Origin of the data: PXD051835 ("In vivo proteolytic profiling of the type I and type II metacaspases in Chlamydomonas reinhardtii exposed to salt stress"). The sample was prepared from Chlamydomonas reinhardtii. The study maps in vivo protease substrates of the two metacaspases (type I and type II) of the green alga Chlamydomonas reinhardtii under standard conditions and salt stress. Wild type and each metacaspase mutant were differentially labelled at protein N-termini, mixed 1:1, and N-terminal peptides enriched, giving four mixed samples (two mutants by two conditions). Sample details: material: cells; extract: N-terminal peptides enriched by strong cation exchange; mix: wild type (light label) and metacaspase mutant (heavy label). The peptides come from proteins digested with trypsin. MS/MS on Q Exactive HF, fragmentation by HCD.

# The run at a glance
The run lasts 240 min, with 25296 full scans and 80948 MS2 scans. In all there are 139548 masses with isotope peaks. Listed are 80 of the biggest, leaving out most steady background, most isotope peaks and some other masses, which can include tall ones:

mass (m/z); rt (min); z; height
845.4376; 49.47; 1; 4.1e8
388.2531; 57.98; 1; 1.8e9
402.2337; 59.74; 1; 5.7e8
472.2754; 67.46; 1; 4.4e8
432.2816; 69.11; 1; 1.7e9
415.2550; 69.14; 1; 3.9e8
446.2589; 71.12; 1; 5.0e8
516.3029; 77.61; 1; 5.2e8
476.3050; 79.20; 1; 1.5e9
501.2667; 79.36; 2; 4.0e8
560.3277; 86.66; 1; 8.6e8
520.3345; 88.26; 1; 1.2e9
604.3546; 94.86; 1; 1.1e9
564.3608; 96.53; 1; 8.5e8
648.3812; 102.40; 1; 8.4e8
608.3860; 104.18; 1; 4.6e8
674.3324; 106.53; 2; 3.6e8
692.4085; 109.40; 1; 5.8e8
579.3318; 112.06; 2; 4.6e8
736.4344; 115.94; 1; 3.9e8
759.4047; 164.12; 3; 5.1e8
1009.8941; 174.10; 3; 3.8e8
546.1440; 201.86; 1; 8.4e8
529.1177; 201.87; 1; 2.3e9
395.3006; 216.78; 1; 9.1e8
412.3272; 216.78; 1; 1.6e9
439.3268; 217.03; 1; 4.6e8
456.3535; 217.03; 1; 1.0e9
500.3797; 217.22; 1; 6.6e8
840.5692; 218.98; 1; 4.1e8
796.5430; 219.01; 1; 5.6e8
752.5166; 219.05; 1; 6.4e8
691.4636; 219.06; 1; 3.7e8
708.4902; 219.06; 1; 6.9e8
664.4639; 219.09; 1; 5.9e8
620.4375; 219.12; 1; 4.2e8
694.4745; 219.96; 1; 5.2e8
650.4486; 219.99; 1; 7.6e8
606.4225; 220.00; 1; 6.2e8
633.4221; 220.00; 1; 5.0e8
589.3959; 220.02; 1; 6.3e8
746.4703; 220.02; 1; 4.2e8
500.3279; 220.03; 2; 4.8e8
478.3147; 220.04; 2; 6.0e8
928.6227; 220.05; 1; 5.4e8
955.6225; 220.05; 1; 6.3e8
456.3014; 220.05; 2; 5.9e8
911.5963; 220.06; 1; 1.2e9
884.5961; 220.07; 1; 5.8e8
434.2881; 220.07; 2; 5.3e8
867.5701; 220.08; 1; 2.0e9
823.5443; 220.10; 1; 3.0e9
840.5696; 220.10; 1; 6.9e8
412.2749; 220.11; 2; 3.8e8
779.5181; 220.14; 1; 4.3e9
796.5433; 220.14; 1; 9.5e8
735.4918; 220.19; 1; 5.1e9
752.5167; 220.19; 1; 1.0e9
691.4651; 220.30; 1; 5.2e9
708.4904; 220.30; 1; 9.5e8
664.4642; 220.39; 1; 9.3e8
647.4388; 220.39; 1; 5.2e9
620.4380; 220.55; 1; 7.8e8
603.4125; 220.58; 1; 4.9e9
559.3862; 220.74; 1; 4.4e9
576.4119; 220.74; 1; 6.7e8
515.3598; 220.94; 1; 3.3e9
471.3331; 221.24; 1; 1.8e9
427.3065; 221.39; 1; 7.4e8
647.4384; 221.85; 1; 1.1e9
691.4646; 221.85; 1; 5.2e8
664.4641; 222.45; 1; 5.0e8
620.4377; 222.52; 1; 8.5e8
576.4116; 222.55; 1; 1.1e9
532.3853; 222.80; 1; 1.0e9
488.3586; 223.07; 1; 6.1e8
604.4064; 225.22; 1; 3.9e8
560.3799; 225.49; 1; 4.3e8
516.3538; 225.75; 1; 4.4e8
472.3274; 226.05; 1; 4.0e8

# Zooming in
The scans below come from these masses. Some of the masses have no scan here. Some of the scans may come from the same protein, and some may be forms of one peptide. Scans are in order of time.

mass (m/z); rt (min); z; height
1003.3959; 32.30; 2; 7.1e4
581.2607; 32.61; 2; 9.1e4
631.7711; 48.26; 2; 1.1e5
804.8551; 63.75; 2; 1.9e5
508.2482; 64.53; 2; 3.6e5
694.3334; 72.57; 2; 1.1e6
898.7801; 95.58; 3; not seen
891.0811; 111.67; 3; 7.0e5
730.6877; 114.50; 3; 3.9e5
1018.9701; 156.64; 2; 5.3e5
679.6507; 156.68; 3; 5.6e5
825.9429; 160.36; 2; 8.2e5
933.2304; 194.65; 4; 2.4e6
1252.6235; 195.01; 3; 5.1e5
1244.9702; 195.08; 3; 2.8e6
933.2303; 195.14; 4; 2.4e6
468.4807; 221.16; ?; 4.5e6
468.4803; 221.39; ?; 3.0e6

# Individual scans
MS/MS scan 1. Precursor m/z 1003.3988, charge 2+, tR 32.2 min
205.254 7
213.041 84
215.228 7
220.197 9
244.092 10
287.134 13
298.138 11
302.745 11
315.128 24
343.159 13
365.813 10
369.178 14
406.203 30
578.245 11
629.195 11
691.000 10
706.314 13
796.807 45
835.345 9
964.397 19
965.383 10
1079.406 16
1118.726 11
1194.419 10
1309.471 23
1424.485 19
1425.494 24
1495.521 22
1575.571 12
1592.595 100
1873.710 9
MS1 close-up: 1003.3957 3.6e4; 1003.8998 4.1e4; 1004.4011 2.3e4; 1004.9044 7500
Rank 1: VGADAPADDDDEEQGDSGSR
How sure: confident
Protein: Uncharacterized protein (CHLRE_12g540450v5, A8IYU7)
Labelled peaks: 406.203: y4, 578.245: y6 +GD, 706.314: y7 +Q, 835.345: y8 +E, 964.397: y9 +E, 1079.406: y10 +D, 1309.471: y12 +DD, 1424.485: y13 +D, 1495.521: y14 +A, 1592.595: y15 +P, 796.807: y15^2+, 343.159: b4, 1575.571: y15-17, 244.092: int. GAD, 315.128: int. EQG, 1425.494: y13 isotope

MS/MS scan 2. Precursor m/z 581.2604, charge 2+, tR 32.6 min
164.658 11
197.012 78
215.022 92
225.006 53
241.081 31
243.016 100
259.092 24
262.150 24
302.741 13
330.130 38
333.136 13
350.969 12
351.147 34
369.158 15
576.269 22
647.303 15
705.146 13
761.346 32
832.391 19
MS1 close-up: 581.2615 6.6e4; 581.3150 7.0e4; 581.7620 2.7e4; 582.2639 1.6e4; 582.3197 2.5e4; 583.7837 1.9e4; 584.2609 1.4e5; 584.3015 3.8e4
Rank 1: [Acetyl]-SEAANAAGADSR
How sure: confident
Protein: Uncharacterized protein (CHLRE_13g583700v5, A0A2K3D0N2)
Labelled peaks: 262.150: y2 +SR, 576.269: y6, 647.303: y7 +A, 761.346: y8 +N, 832.391: y9 +A, 259.092: b2 +[Acetyl]-SE, 330.130: b3 +A, 241.081: b2-18

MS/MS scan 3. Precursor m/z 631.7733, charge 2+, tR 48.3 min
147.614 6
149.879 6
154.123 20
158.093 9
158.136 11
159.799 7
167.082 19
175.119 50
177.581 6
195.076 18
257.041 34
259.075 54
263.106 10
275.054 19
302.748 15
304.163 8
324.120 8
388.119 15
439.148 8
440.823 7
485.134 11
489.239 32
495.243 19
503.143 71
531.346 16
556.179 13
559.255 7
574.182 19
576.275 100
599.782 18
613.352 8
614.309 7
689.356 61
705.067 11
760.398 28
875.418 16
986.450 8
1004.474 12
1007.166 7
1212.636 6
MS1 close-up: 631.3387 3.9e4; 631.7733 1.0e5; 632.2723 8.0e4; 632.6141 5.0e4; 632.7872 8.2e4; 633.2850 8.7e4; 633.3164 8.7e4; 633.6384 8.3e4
Rank 1: [Gln->pyro-Glu]-QM[Oxidation]EDALSGQER
How sure: confident
Protein: Uncharacterized protein (CHLRE_06g261400v5, A0A2K3DMP2)
Labelled peaks: 175.119: y1 +R, 304.163: y2 +E, 489.239: y4 +GQ, 576.275: y5 +S, 689.356: y6 +L, 760.398: y7 +A, 875.418: y8 +D, 1004.474: y9 +E, 259.075: b2 +[Gln->pyro-Glu]-QM[Oxidation], 388.119: b3 +E, 503.143: b4 +D, 574.182: b5 +A, 158.093: y1-17, 559.255: y5-17, 986.450: y9-18, 195.076: b2-64, 324.120: b3-64, 439.148: b4-64, 485.134: b4-18, 556.179: b5-18

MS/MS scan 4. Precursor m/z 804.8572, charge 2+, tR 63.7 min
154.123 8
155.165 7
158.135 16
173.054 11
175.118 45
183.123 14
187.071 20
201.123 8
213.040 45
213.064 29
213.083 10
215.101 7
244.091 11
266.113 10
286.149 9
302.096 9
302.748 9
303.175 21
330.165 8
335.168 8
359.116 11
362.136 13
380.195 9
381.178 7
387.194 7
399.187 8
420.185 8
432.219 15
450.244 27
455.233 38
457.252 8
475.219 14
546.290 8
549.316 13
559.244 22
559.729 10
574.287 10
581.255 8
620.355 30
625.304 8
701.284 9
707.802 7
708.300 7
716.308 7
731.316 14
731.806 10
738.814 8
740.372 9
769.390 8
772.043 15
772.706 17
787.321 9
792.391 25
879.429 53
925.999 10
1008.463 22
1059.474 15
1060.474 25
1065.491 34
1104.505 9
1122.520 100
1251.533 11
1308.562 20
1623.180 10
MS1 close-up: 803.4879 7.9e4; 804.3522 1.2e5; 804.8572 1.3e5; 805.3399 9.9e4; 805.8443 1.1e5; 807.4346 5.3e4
Rank 1: NGEGEGGESGDAVFQR
How sure: probable
Protein: Protein-tyrosine sulfotransferase (CHLRE_09g390350v5, A0A2K3DDK1)
Labelled peaks: 175.118: y1 +R, 303.175: y2 +Q, 450.244: y3 +F, 549.316: y4 +V, 620.355: y5 +A, 792.391: y7 +GD, 879.429: y8 +S, 1008.463: y9 +E, 1065.491: y10 +G, 1122.520: y11 +G, 1308.562: y13 +GE, 286.149: y2-17, 1104.505: y11-18, 738.814: y15-18^2+, 173.054: int. GD, 187.071: int. GE, 244.091: int. GEG

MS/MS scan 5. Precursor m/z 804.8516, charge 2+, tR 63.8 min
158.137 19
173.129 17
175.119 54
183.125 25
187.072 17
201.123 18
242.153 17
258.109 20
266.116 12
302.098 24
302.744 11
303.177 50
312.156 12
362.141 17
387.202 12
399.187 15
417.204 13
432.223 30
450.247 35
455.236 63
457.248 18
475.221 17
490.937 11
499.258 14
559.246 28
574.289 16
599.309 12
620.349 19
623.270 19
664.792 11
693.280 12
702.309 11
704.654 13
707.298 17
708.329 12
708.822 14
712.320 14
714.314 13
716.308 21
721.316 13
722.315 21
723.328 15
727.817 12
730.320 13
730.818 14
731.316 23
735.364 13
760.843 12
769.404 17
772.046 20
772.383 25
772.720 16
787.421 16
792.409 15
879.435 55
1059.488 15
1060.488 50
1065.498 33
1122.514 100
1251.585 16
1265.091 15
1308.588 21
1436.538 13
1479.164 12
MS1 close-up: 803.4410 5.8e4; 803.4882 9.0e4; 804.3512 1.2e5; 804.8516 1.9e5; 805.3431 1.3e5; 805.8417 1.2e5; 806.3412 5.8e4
Same precursor as scan 4 and at about the same time. The peaks in common include that scan's y1, y2, y3, y5, y8, y10, y11 and y13.
Rank 1: NGEGEGGESGDAVFQR
How sure: confident
Protein: Protein-tyrosine sulfotransferase (CHLRE_09g390350v5, A0A2K3DDK1)
Labelled peaks: 175.119: y1 +R, 303.177: y2 +Q, 450.247: y3 +F, 620.349: y5 +AV, 735.364: y6 +D, 792.409: y7 +G, 879.435: y8 +S, 1065.498: y10 +GE, 1122.514: y11 +G, 1251.585: y12 +E, 1308.588: y13 +G

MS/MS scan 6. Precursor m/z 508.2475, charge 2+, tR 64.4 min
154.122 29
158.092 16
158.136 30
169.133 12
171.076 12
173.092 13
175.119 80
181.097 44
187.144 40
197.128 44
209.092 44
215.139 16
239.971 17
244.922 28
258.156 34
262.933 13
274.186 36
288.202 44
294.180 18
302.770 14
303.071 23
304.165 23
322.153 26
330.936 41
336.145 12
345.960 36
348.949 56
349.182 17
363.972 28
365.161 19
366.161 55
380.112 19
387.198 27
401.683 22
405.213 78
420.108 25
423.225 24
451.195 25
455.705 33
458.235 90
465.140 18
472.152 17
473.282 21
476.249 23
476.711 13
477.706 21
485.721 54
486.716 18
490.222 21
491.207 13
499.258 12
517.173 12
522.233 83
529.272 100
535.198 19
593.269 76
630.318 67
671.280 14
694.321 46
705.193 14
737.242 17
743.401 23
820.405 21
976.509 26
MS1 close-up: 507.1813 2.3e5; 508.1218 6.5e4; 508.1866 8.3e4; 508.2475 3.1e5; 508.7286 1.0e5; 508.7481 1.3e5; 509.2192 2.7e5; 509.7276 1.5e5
Rank 1: [Gln->pyro-Glu]-QPLTAAEM[Oxidation]R
How sure: confident
Protein: Uncharacterized protein (CHLRE_03g197850v5, A0A2K3DYR7)
Labelled peaks: 175.119: y1 +R, 322.153: y2 +M[Oxidation], 451.195: y3 +E, 522.233: y4 +A, 593.269: y5 +A, 694.321: y6 +T, 209.092: b2 +[Gln->pyro-Glu]-QP, 423.225: b4 +LT, 158.092: y1-17, 258.156: y2-64, 387.198: y3-64, 458.235: y4-64, 529.272: y5-64, 630.318: y6-64, 743.401: y7-64, 304.165: b3-18, 405.213: b4-18, 476.249: b5-18, 181.097: a2, 294.180: a3

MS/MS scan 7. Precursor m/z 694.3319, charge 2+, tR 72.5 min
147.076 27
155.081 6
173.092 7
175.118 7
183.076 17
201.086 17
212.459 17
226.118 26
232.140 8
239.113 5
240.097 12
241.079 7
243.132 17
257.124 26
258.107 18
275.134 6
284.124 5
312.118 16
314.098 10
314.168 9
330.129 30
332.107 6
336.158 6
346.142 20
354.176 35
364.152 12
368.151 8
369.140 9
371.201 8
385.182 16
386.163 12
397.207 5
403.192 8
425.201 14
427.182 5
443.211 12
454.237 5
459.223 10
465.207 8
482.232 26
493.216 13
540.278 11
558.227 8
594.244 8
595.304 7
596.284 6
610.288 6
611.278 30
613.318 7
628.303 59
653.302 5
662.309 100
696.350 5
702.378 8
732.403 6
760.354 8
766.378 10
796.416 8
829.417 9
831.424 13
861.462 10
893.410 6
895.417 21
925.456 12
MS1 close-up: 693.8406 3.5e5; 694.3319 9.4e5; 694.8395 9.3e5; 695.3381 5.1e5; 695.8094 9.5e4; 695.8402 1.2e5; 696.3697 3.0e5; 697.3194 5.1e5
Rank 1: EAELLGM[Oxidation]PQQQQ
How sure: confident
Protein: Cyclin-like domain-containing protein (CHLRE_14g632783v5, A0A2K3CYT7)
Labelled peaks: 147.076: y1 +Q, 275.134: y2 +Q, 403.192: y3 +Q, 628.303: y5 +PQ, 201.086: b2 +EA, 330.129: b3 +E, 443.211: b4 +L, 613.318: b6 +LG, 760.354: b7 +M[Oxidation], 257.124: y2-18, 258.107: y2-17, 385.182: y3-18, 386.163: y3-17, 611.278: y5-17, 183.076: b2-18, 312.118: b3-18, 425.201: b4-18, 595.304: b6-18, 696.350: b7-64, 173.092: a2, 314.168: int. AEL, 354.176: int. PQQ, 482.232: int. PQQQ

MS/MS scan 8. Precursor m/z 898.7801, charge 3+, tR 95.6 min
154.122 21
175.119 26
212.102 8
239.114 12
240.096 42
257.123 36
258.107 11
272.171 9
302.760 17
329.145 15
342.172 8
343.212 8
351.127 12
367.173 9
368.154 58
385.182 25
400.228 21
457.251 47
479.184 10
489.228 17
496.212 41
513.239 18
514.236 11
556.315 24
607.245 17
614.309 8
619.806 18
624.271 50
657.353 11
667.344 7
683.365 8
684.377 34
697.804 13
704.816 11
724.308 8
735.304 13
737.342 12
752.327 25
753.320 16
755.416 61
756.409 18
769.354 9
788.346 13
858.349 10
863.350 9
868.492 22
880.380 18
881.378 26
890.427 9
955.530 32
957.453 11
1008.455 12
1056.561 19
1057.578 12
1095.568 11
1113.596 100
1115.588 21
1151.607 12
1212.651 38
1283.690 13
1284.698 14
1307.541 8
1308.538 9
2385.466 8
Rank 1: QQQQQQQQQQEAVGTSLAQVGGPAR via the M+1 peak
How sure: unlikely
Competing matches: QQQQQQQ[Deamidated]QQQEAVGTSLAQVGGPAR [unlikely]; QQQQQQ[Deamidated]QQQQEAVGTSLAQVGGPAR [unlikely]; QQQQQ[Deamidated]QQQQQEAVGTSLAQVGGPAR [unlikely]
The 1 Da shift has two readings: isotope or deamidation.
Protein: Uncharacterized protein (CHLRE_09g411950v5, A0A2K3DFN3)
Labelled peaks (first sequence): 175.119: y1 +R, 343.212: y3 +PA, 400.228: y4 +G, 457.251: y5 +G, 556.315: y6 +V, 684.377: y7 +Q, 755.416: y8 +A, 868.492: y9 +L, 955.530: y10 +S, 1056.561: y11 +T, 1113.596: y12 +G, 1212.651: y13 +V, 1283.690: y14 +A, 257.123: b2 +QQ, 385.182: b3 +Q, 513.239: b4 +Q, 769.354: b6 +QQ, 667.344: y7-17, 239.114: b2-18, 240.096: b2-17, 367.173: b3-18, 368.154: b3-17, 496.212: b4-17, 624.271: b5-17, 752.327: b6-17, 880.380: b7-17, 1008.455: b8-17, 212.102: int. GGP, 258.107: int. QE, 329.145: int. QEA, 881.378: b7-17 isotope, 1284.698: y14 isotope

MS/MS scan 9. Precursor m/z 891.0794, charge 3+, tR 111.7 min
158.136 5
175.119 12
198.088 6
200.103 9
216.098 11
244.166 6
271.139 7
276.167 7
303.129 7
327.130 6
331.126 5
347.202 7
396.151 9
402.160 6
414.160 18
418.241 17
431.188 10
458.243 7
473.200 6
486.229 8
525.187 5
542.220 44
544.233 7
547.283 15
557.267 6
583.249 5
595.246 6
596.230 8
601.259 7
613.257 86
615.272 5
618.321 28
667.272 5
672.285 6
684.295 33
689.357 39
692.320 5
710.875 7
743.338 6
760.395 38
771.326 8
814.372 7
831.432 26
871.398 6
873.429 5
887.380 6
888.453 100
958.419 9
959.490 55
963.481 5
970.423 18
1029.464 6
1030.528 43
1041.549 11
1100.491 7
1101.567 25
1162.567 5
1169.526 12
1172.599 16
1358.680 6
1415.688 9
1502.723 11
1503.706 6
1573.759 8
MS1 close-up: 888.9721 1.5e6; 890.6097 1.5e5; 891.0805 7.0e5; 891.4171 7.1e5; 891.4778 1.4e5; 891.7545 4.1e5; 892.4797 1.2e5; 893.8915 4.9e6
Rank 1: [Gln->pyro-Glu]-QSSQQAASQAQASGGEAAAAGAAAAEAATR
How sure: confident
Protein: N-acetyltransferase domain-containing protein (CHLRE_01g009550v5, A0A2K3E5B0)
Labelled peaks: 175.119: y1 +R, 276.167: y2 +T, 347.202: y3 +A, 418.241: y4 +A, 547.283: y5 +E, 618.321: y6 +A, 689.357: y7 +A, 760.395: y8 +A, 831.432: y9 +A, 888.453: y10 +G, 959.490: y11 +A, 1030.528: y12 +A, 1101.567: y13 +A, 1172.599: y14 +A, 1415.688: y17 +GGE, 1502.723: y18 +S, 1573.759: y19 +A, 414.160: b4, 542.220: b5 +Q, 613.257: b6 +A, 684.295: b7 +A, 771.326: b8 +S, 970.423: b10 +QA, 1169.526: b12 +QA, 396.151: b4-18, 595.246: b6-18, 596.230: b6-17, 667.272: b7-17, 198.088: int. SQ-18, 200.103: int. QA, 216.098: int. SQ, 271.139: int. QAA, 303.129: int. SSQ, 331.126: int. SGGE, 431.188: int. SSQQ

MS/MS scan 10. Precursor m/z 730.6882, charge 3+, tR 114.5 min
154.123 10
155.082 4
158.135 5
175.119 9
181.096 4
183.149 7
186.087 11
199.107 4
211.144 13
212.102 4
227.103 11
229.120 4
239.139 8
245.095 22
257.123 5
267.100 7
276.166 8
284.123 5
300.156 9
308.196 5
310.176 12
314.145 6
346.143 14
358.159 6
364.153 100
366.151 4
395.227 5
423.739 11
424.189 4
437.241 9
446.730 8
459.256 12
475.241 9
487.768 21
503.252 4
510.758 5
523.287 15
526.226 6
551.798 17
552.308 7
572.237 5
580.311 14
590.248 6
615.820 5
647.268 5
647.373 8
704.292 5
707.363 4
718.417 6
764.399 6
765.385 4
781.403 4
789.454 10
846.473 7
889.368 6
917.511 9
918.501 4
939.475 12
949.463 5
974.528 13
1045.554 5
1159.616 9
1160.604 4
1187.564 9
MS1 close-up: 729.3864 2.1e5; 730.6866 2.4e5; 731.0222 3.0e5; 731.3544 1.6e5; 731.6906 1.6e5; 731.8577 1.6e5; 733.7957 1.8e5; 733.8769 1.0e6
Rank 1: PLPPLEAAGAGAGGAAGGAGGPEPM[Oxidation]T
How sure: confident
Protein: Protein farnesyltransferase subunit beta (CHLRE_14g612500v5, A0A2K3CXC6)
Labelled peaks: 267.100: y2 +M[Oxidation]T, 364.153: y3 +P, 590.248: y5 +PE, 647.268: y6 +G, 704.292: y7 +G, 889.368: y10 +GGA, 211.144: b2 +PL, 308.196: b3 +P, 647.373: b6 +PLE, 718.417: b7 +A, 789.454: b8 +A, 846.473: b9 +G, 917.511: b10 +A, 974.528: b11 +G, 1045.554: b12 +A, 1159.616: b14 +GG, 300.156: y3-64, 346.143: y3-18, 572.237: y5-18, 183.149: a2, 155.082: int. GP, 186.087: int. GAG, 199.107: int. PE-28, 212.102: int. GGP, 227.103: int. PE, 245.095: int. PM[Oxidation], 257.123: int. AGAG, 284.123: int. GPE, 437.241: int. PPLE

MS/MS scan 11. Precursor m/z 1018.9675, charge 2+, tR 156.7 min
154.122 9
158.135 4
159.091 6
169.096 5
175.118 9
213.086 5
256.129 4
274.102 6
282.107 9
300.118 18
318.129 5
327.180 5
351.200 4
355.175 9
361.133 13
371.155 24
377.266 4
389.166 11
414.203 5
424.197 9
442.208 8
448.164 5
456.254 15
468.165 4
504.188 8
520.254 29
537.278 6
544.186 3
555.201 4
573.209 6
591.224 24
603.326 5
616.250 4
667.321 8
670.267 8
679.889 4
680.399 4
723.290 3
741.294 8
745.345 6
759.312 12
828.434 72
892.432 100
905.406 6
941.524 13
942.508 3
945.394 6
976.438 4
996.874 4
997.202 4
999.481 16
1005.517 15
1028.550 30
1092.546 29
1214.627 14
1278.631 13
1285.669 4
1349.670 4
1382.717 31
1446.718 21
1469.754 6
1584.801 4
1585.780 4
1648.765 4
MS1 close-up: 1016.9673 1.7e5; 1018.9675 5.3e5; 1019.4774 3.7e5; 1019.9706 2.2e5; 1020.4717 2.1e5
Rank 1: [Acetyl]-TSSADSPAWSLPQFPM[Oxidation]TR
How sure: confident
Protein: carotenoid 9,10-dioxygenase (CHLRE_03g149650v5, A8J2Q9)
Labelled peaks: 175.118: y1 +R, 520.254: y4 +PM[Oxidation]T, 667.321: y5 +F, 892.432: y7 +PQ, 1005.517: y8 +L, 1092.546: y9 +S, 1278.631: y10 +W, 1349.670: y11 +A, 1446.718: y12 +P, 1648.765: y14 +DS, 318.129: b3 +[Acetyl]-TSS, 389.166: b4 +A, 504.188: b5 +D, 591.224: b6 +S, 759.312: b8 +PA, 945.394: b9 +W, 456.254: y4-64, 603.326: y5-64, 828.434: y7-64, 941.524: y8-64, 1028.550: y9-64, 1214.627: y10-64, 1285.669: y11-64, 1382.717: y12-64, 1469.754: y13-64, 213.086: b2-18, 300.118: b3-18, 371.155: b4-18, 573.209: b6-18, 670.267: b7-18, 741.294: b8-18, 169.096: int. PA, 256.129: int. SPA, 274.102: int. SAD, 355.175: int. PAW, 361.133: int. SSAD, 442.208: int. SPAW, 159.091: Imm-W

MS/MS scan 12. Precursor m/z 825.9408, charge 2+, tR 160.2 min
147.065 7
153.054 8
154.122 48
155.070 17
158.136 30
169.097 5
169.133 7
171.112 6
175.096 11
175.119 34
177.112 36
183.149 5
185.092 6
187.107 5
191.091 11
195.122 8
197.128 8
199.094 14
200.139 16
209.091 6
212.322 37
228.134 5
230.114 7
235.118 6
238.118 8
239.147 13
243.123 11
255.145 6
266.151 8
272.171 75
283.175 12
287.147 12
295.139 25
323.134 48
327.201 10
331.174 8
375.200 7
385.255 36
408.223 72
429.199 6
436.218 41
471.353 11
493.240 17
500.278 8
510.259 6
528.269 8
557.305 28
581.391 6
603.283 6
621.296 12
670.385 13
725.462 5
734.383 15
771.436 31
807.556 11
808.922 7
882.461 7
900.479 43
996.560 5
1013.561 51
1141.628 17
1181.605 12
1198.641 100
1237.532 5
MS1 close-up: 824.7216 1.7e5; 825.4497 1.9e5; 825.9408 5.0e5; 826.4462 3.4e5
Rank 1: QPGGIGQLETLGDLPR
How sure: confident
Protein: Protein-tyrosine sulfotransferase (CHLRE_09g390350v5, A0A2K3DDK1)
Labelled peaks: 175.119: y1 +R, 272.171: y2 +P, 385.255: y3 +L, 500.278: y4 +D, 557.305: y5 +G, 670.385: y6 +L, 771.436: y7 +T, 900.479: y8 +E, 1013.561: y9 +L, 1141.628: y10 +Q, 1198.641: y11 +G, 510.259: b6, 882.461: y8-18, 1181.605: y11-17, 209.091: b2-17, 323.134: b4-17, 436.218: b5-17, 493.240: b6-17, 621.296: b7-17, 734.383: b8-17, 255.145: a3, 171.112: int. GI, 228.134: int. GGI

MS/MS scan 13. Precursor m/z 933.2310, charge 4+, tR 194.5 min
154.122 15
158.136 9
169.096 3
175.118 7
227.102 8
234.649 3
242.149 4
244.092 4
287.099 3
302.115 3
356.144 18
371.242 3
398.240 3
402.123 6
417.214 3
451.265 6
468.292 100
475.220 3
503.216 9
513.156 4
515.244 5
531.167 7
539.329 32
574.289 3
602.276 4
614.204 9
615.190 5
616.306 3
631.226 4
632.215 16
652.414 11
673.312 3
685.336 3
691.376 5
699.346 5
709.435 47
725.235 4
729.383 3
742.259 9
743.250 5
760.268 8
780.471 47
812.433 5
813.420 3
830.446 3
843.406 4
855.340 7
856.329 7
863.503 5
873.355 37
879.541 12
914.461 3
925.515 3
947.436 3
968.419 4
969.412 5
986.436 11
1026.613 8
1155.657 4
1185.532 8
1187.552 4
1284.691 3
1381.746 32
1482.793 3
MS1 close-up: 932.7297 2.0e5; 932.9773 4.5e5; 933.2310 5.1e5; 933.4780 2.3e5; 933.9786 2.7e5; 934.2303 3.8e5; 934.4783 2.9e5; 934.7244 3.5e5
Rank 1: MSGDNDTQLIQAKM[Oxidation]ATLGLDQTPEEFVAGLAPPVR
How sure: possible
Competing matches: M[Oxidation]SGDNDTQLIQAKMATLGLDQTPEEFVAGLAPPVR [unlikely]
Too few site-determining ions to place the modification firmly.
Protein: Uncharacterized protein (CHLRE_09g416350v5, A8J513)
Labelled peaks (first sequence): 175.118: y1 +R, 371.242: y3 +PV, 468.292: y4 +P, 234.649: y4^2+, 539.329: y5 +A, 652.414: y6 +L, 709.435: y7 +G, 780.471: y8 +A, 879.541: y9 +V, 1026.613: y10 +F, 1155.657: y11 +E, 1284.691: y12 +E, 1381.746: y13 +P, 691.376: y13^2+, 1482.793: y14 +T, 451.265: y4-17, 169.096: int. AP, 227.102: int. PE, 242.149: int. QL, 244.092: int. DQ, 287.099: int. GDN, 356.144: int. PEE, 402.123: int. GDND, 503.216: int. PEEF

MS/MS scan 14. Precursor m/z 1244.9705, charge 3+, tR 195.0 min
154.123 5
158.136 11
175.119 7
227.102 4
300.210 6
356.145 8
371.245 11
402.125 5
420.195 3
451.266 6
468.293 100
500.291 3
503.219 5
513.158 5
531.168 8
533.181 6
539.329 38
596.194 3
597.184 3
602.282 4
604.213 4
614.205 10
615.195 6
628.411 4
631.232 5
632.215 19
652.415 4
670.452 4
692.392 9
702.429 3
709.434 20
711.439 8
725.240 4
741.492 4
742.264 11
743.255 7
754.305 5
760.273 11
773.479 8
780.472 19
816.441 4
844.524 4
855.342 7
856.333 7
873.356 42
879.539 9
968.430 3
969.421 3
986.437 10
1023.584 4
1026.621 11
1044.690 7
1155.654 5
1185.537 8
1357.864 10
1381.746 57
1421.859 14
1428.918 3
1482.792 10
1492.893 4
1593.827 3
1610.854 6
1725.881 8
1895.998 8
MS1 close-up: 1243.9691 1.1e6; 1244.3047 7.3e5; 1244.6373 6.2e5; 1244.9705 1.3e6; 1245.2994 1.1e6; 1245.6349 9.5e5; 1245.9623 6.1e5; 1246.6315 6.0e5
Rank 1: MSGDNDTQLIQAKM[Oxidation]ATLGLDQTPEEFVAGLAPPVR via the M+3 peak
How sure: likely
Competing matches: M[Oxidation]SGDNDTQLIQAKMATLGLDQTPEEFVAGLAPPVR via the M+3 peak [unlikely]
Too few site-determining ions to place the modification firmly.
Protein: Uncharacterized protein (CHLRE_09g416350v5, A8J513)
Labelled peaks (first sequence): 175.119: y1 +R, 468.293: y4 +PPV, 539.329: y5 +A, 652.415: y6 +L, 709.434: y7 +G, 780.472: y8 +A, 879.539: y9 +V, 1155.654: y11 +EF, 1381.746: y13 +PE, 1482.792: y14 +T, 1610.854: y15 +Q, 1725.881: y16 +D, 1895.998: y18 +GL, 451.266: y4-17, 1593.827: y15-17, 227.102: int. PE, 356.145: int. PEE, 402.125: int. GDND, 602.282: int. PEEFV

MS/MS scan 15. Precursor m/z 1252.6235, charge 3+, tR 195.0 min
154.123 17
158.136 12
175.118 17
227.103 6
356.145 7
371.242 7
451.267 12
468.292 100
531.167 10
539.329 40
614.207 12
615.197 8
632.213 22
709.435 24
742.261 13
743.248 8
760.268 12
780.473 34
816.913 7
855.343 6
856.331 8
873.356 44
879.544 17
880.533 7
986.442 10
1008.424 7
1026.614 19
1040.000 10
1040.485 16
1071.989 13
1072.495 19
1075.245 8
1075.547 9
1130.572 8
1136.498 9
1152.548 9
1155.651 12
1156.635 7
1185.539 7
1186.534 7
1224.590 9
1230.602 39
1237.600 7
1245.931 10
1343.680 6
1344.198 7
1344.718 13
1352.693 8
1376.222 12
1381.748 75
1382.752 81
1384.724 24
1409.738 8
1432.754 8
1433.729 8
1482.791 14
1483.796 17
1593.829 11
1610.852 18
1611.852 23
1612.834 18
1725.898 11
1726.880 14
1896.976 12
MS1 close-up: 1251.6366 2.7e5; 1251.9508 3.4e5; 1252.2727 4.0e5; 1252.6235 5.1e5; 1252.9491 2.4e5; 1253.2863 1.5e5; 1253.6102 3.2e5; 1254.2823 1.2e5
Rank 1: [Acetyl]-MSGDNDTQLIQAKMATLGLDQTPEEFVAGLAPPVR
How sure: probable
Protein: Uncharacterized protein (CHLRE_09g416350v5, A8J513)
Labelled peaks: 175.118: y1 +R, 371.242: y3 +PV, 468.292: y4 +P, 539.329: y5 +A, 709.435: y7 +GL, 780.473: y8 +A, 879.544: y9 +V, 1026.614: y10 +F, 1155.651: y11 +E, 1381.748: y13 +PE, 1482.791: y14 +T, 1610.852: y15 +Q, 451.267: y4-17, 1593.829: y15-17, 356.145: int. PEE, 1382.752: y13 isotope, 1483.796: y14 isotope, 1611.852: y15 isotope

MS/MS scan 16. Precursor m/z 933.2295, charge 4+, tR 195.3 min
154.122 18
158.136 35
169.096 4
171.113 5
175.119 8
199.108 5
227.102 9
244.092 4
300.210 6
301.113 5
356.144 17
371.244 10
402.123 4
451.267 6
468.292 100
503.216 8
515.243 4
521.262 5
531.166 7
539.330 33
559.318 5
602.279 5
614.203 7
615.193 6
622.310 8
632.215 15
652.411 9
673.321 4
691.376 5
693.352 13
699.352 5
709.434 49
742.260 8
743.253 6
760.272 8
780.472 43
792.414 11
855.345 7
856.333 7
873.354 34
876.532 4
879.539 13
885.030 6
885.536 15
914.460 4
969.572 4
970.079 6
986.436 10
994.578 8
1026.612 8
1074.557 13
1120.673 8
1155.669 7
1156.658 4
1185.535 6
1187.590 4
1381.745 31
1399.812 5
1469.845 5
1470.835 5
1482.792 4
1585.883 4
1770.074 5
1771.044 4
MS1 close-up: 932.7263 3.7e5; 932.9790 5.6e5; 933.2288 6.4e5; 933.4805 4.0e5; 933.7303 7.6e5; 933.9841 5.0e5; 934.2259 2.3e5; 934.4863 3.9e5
Relative to scan 15, this peptide measures about 25.96 Da lighter. The peaks in common include that scan's y4, y5, y7, y8, y9, y10, y13 and y14.
Rank 1: MSGDNDTQLIQAKM[Oxidation]ATLGLDQTPEEFVAGLAPPVR
How sure: likely
Competing matches: M[Oxidation]SGDNDTQLIQAKMATLGLDQTPEEFVAGLAPPVR [unlikely]
Too few site-determining ions to place the modification firmly.
Protein: Uncharacterized protein (CHLRE_09g416350v5, A8J513)
Labelled peaks (first sequence): 175.119: y1 +R, 371.244: y3 +PV, 468.292: y4 +P, 539.330: y5 +A, 652.411: y6 +L, 709.434: y7 +G, 780.472: y8 +A, 879.539: y9 +V, 1026.612: y10 +F, 1381.745: y13 +PEE, 691.376: y13^2+, 1482.792: y14 +T, 451.267: y4-17, 169.096: int. AP, 171.113: int. LG, 199.108: int. TP, 227.102: int. PE, 244.092: int. DQ, 356.144: int. PEE, 402.123: int. GDND, 503.216: int. PEEF, 602.279: int. PEEFV, 673.321: int. PEEFVA

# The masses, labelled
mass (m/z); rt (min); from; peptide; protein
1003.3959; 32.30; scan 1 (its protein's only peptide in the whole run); VGADAPADDDDEEQGDSGSR; Uncharacterized protein (A8IYU7) (rests on one peptide)
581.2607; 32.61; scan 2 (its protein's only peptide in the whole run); [Acetyl]-SEAANAAGADSR; Uncharacterized protein (A0A2K3D0N2) (rests on one peptide)
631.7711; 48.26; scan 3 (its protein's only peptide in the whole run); [Gln->pyro-Glu]-QM[Oxidation]EDALSGQER; Uncharacterized protein (A0A2K3DMP2) (rests on one peptide)
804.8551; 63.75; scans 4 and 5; NGEGEGGESGDAVFQR; Protein-tyrosine sulfotransferase (A0A2K3DDK1)
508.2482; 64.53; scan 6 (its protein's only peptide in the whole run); [Gln->pyro-Glu]-QPLTAAEM[Oxidation]R; Uncharacterized protein (A0A2K3DYR7) (rests on one peptide)
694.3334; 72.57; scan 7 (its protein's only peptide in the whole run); EAELLGM[Oxidation]PQQQQ; Cyclin-like domain-containing protein (A0A2K3CYT7) (rests on one peptide)
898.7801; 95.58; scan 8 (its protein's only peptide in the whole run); QQQQQQQQQQEAVGTSLAQVGGPAR via the M+1 peak (uncertain); Uncharacterized protein (A0A2K3DFN3) (rests on one peptide)
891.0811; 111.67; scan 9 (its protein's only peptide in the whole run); [Gln->pyro-Glu]-QSSQQAASQAQASGGEAAAAGAAAAEAATR; N-acetyltransferase domain-containing protein (A0A2K3E5B0) (rests on one peptide)
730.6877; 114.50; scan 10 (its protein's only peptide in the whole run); PLPPLEAAGAGAGGAAGGAGGPEPM[Oxidation]T; Protein farnesyltransferase subunit beta (A0A2K3CXC6) (rests on one peptide)
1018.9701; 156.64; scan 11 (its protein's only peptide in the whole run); [Acetyl]-TSSADSPAWSLPQFPM[Oxidation]TR; carotenoid 9,10-dioxygenase (A8J2Q9) (rests on one peptide)
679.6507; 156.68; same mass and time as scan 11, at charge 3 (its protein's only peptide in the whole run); [Acetyl]-TSSADSPAWSLPQFPM[Oxidation]TR; carotenoid 9,10-dioxygenase (A8J2Q9) (rests on one peptide)
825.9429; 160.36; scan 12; QPGGIGQLETLGDLPR; Protein-tyrosine sulfotransferase (A0A2K3DDK1)
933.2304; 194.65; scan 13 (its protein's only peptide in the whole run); MSGDNDTQLIQAKM[Oxidation]ATLGLDQTPEEFVAGLAPPVR (site uncertain); Uncharacterized protein (A8J513) (rests on one peptide)
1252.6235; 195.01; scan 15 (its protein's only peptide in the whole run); [Acetyl]-MSGDNDTQLIQAKMATLGLDQTPEEFVAGLAPPVR; Uncharacterized protein (A8J513) (rests on one peptide)
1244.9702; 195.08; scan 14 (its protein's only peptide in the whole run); MSGDNDTQLIQAKM[Oxidation]ATLGLDQTPEEFVAGLAPPVR via the M+3 peak (site uncertain); Uncharacterized protein (A8J513) (rests on one peptide)
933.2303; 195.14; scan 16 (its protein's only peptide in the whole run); MSGDNDTQLIQAKM[Oxidation]ATLGLDQTPEEFVAGLAPPVR (site uncertain); Uncharacterized protein (A8J513) (rests on one peptide)
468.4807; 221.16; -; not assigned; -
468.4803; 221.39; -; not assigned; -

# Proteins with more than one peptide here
- Scans 4, 5 and 12: 2 peptides of Protein-tyrosine sulfotransferase (CHLRE_09g390350v5, A0A2K3DDK1). These scans cover residues 185-200 and 301-316 of its 676 residues.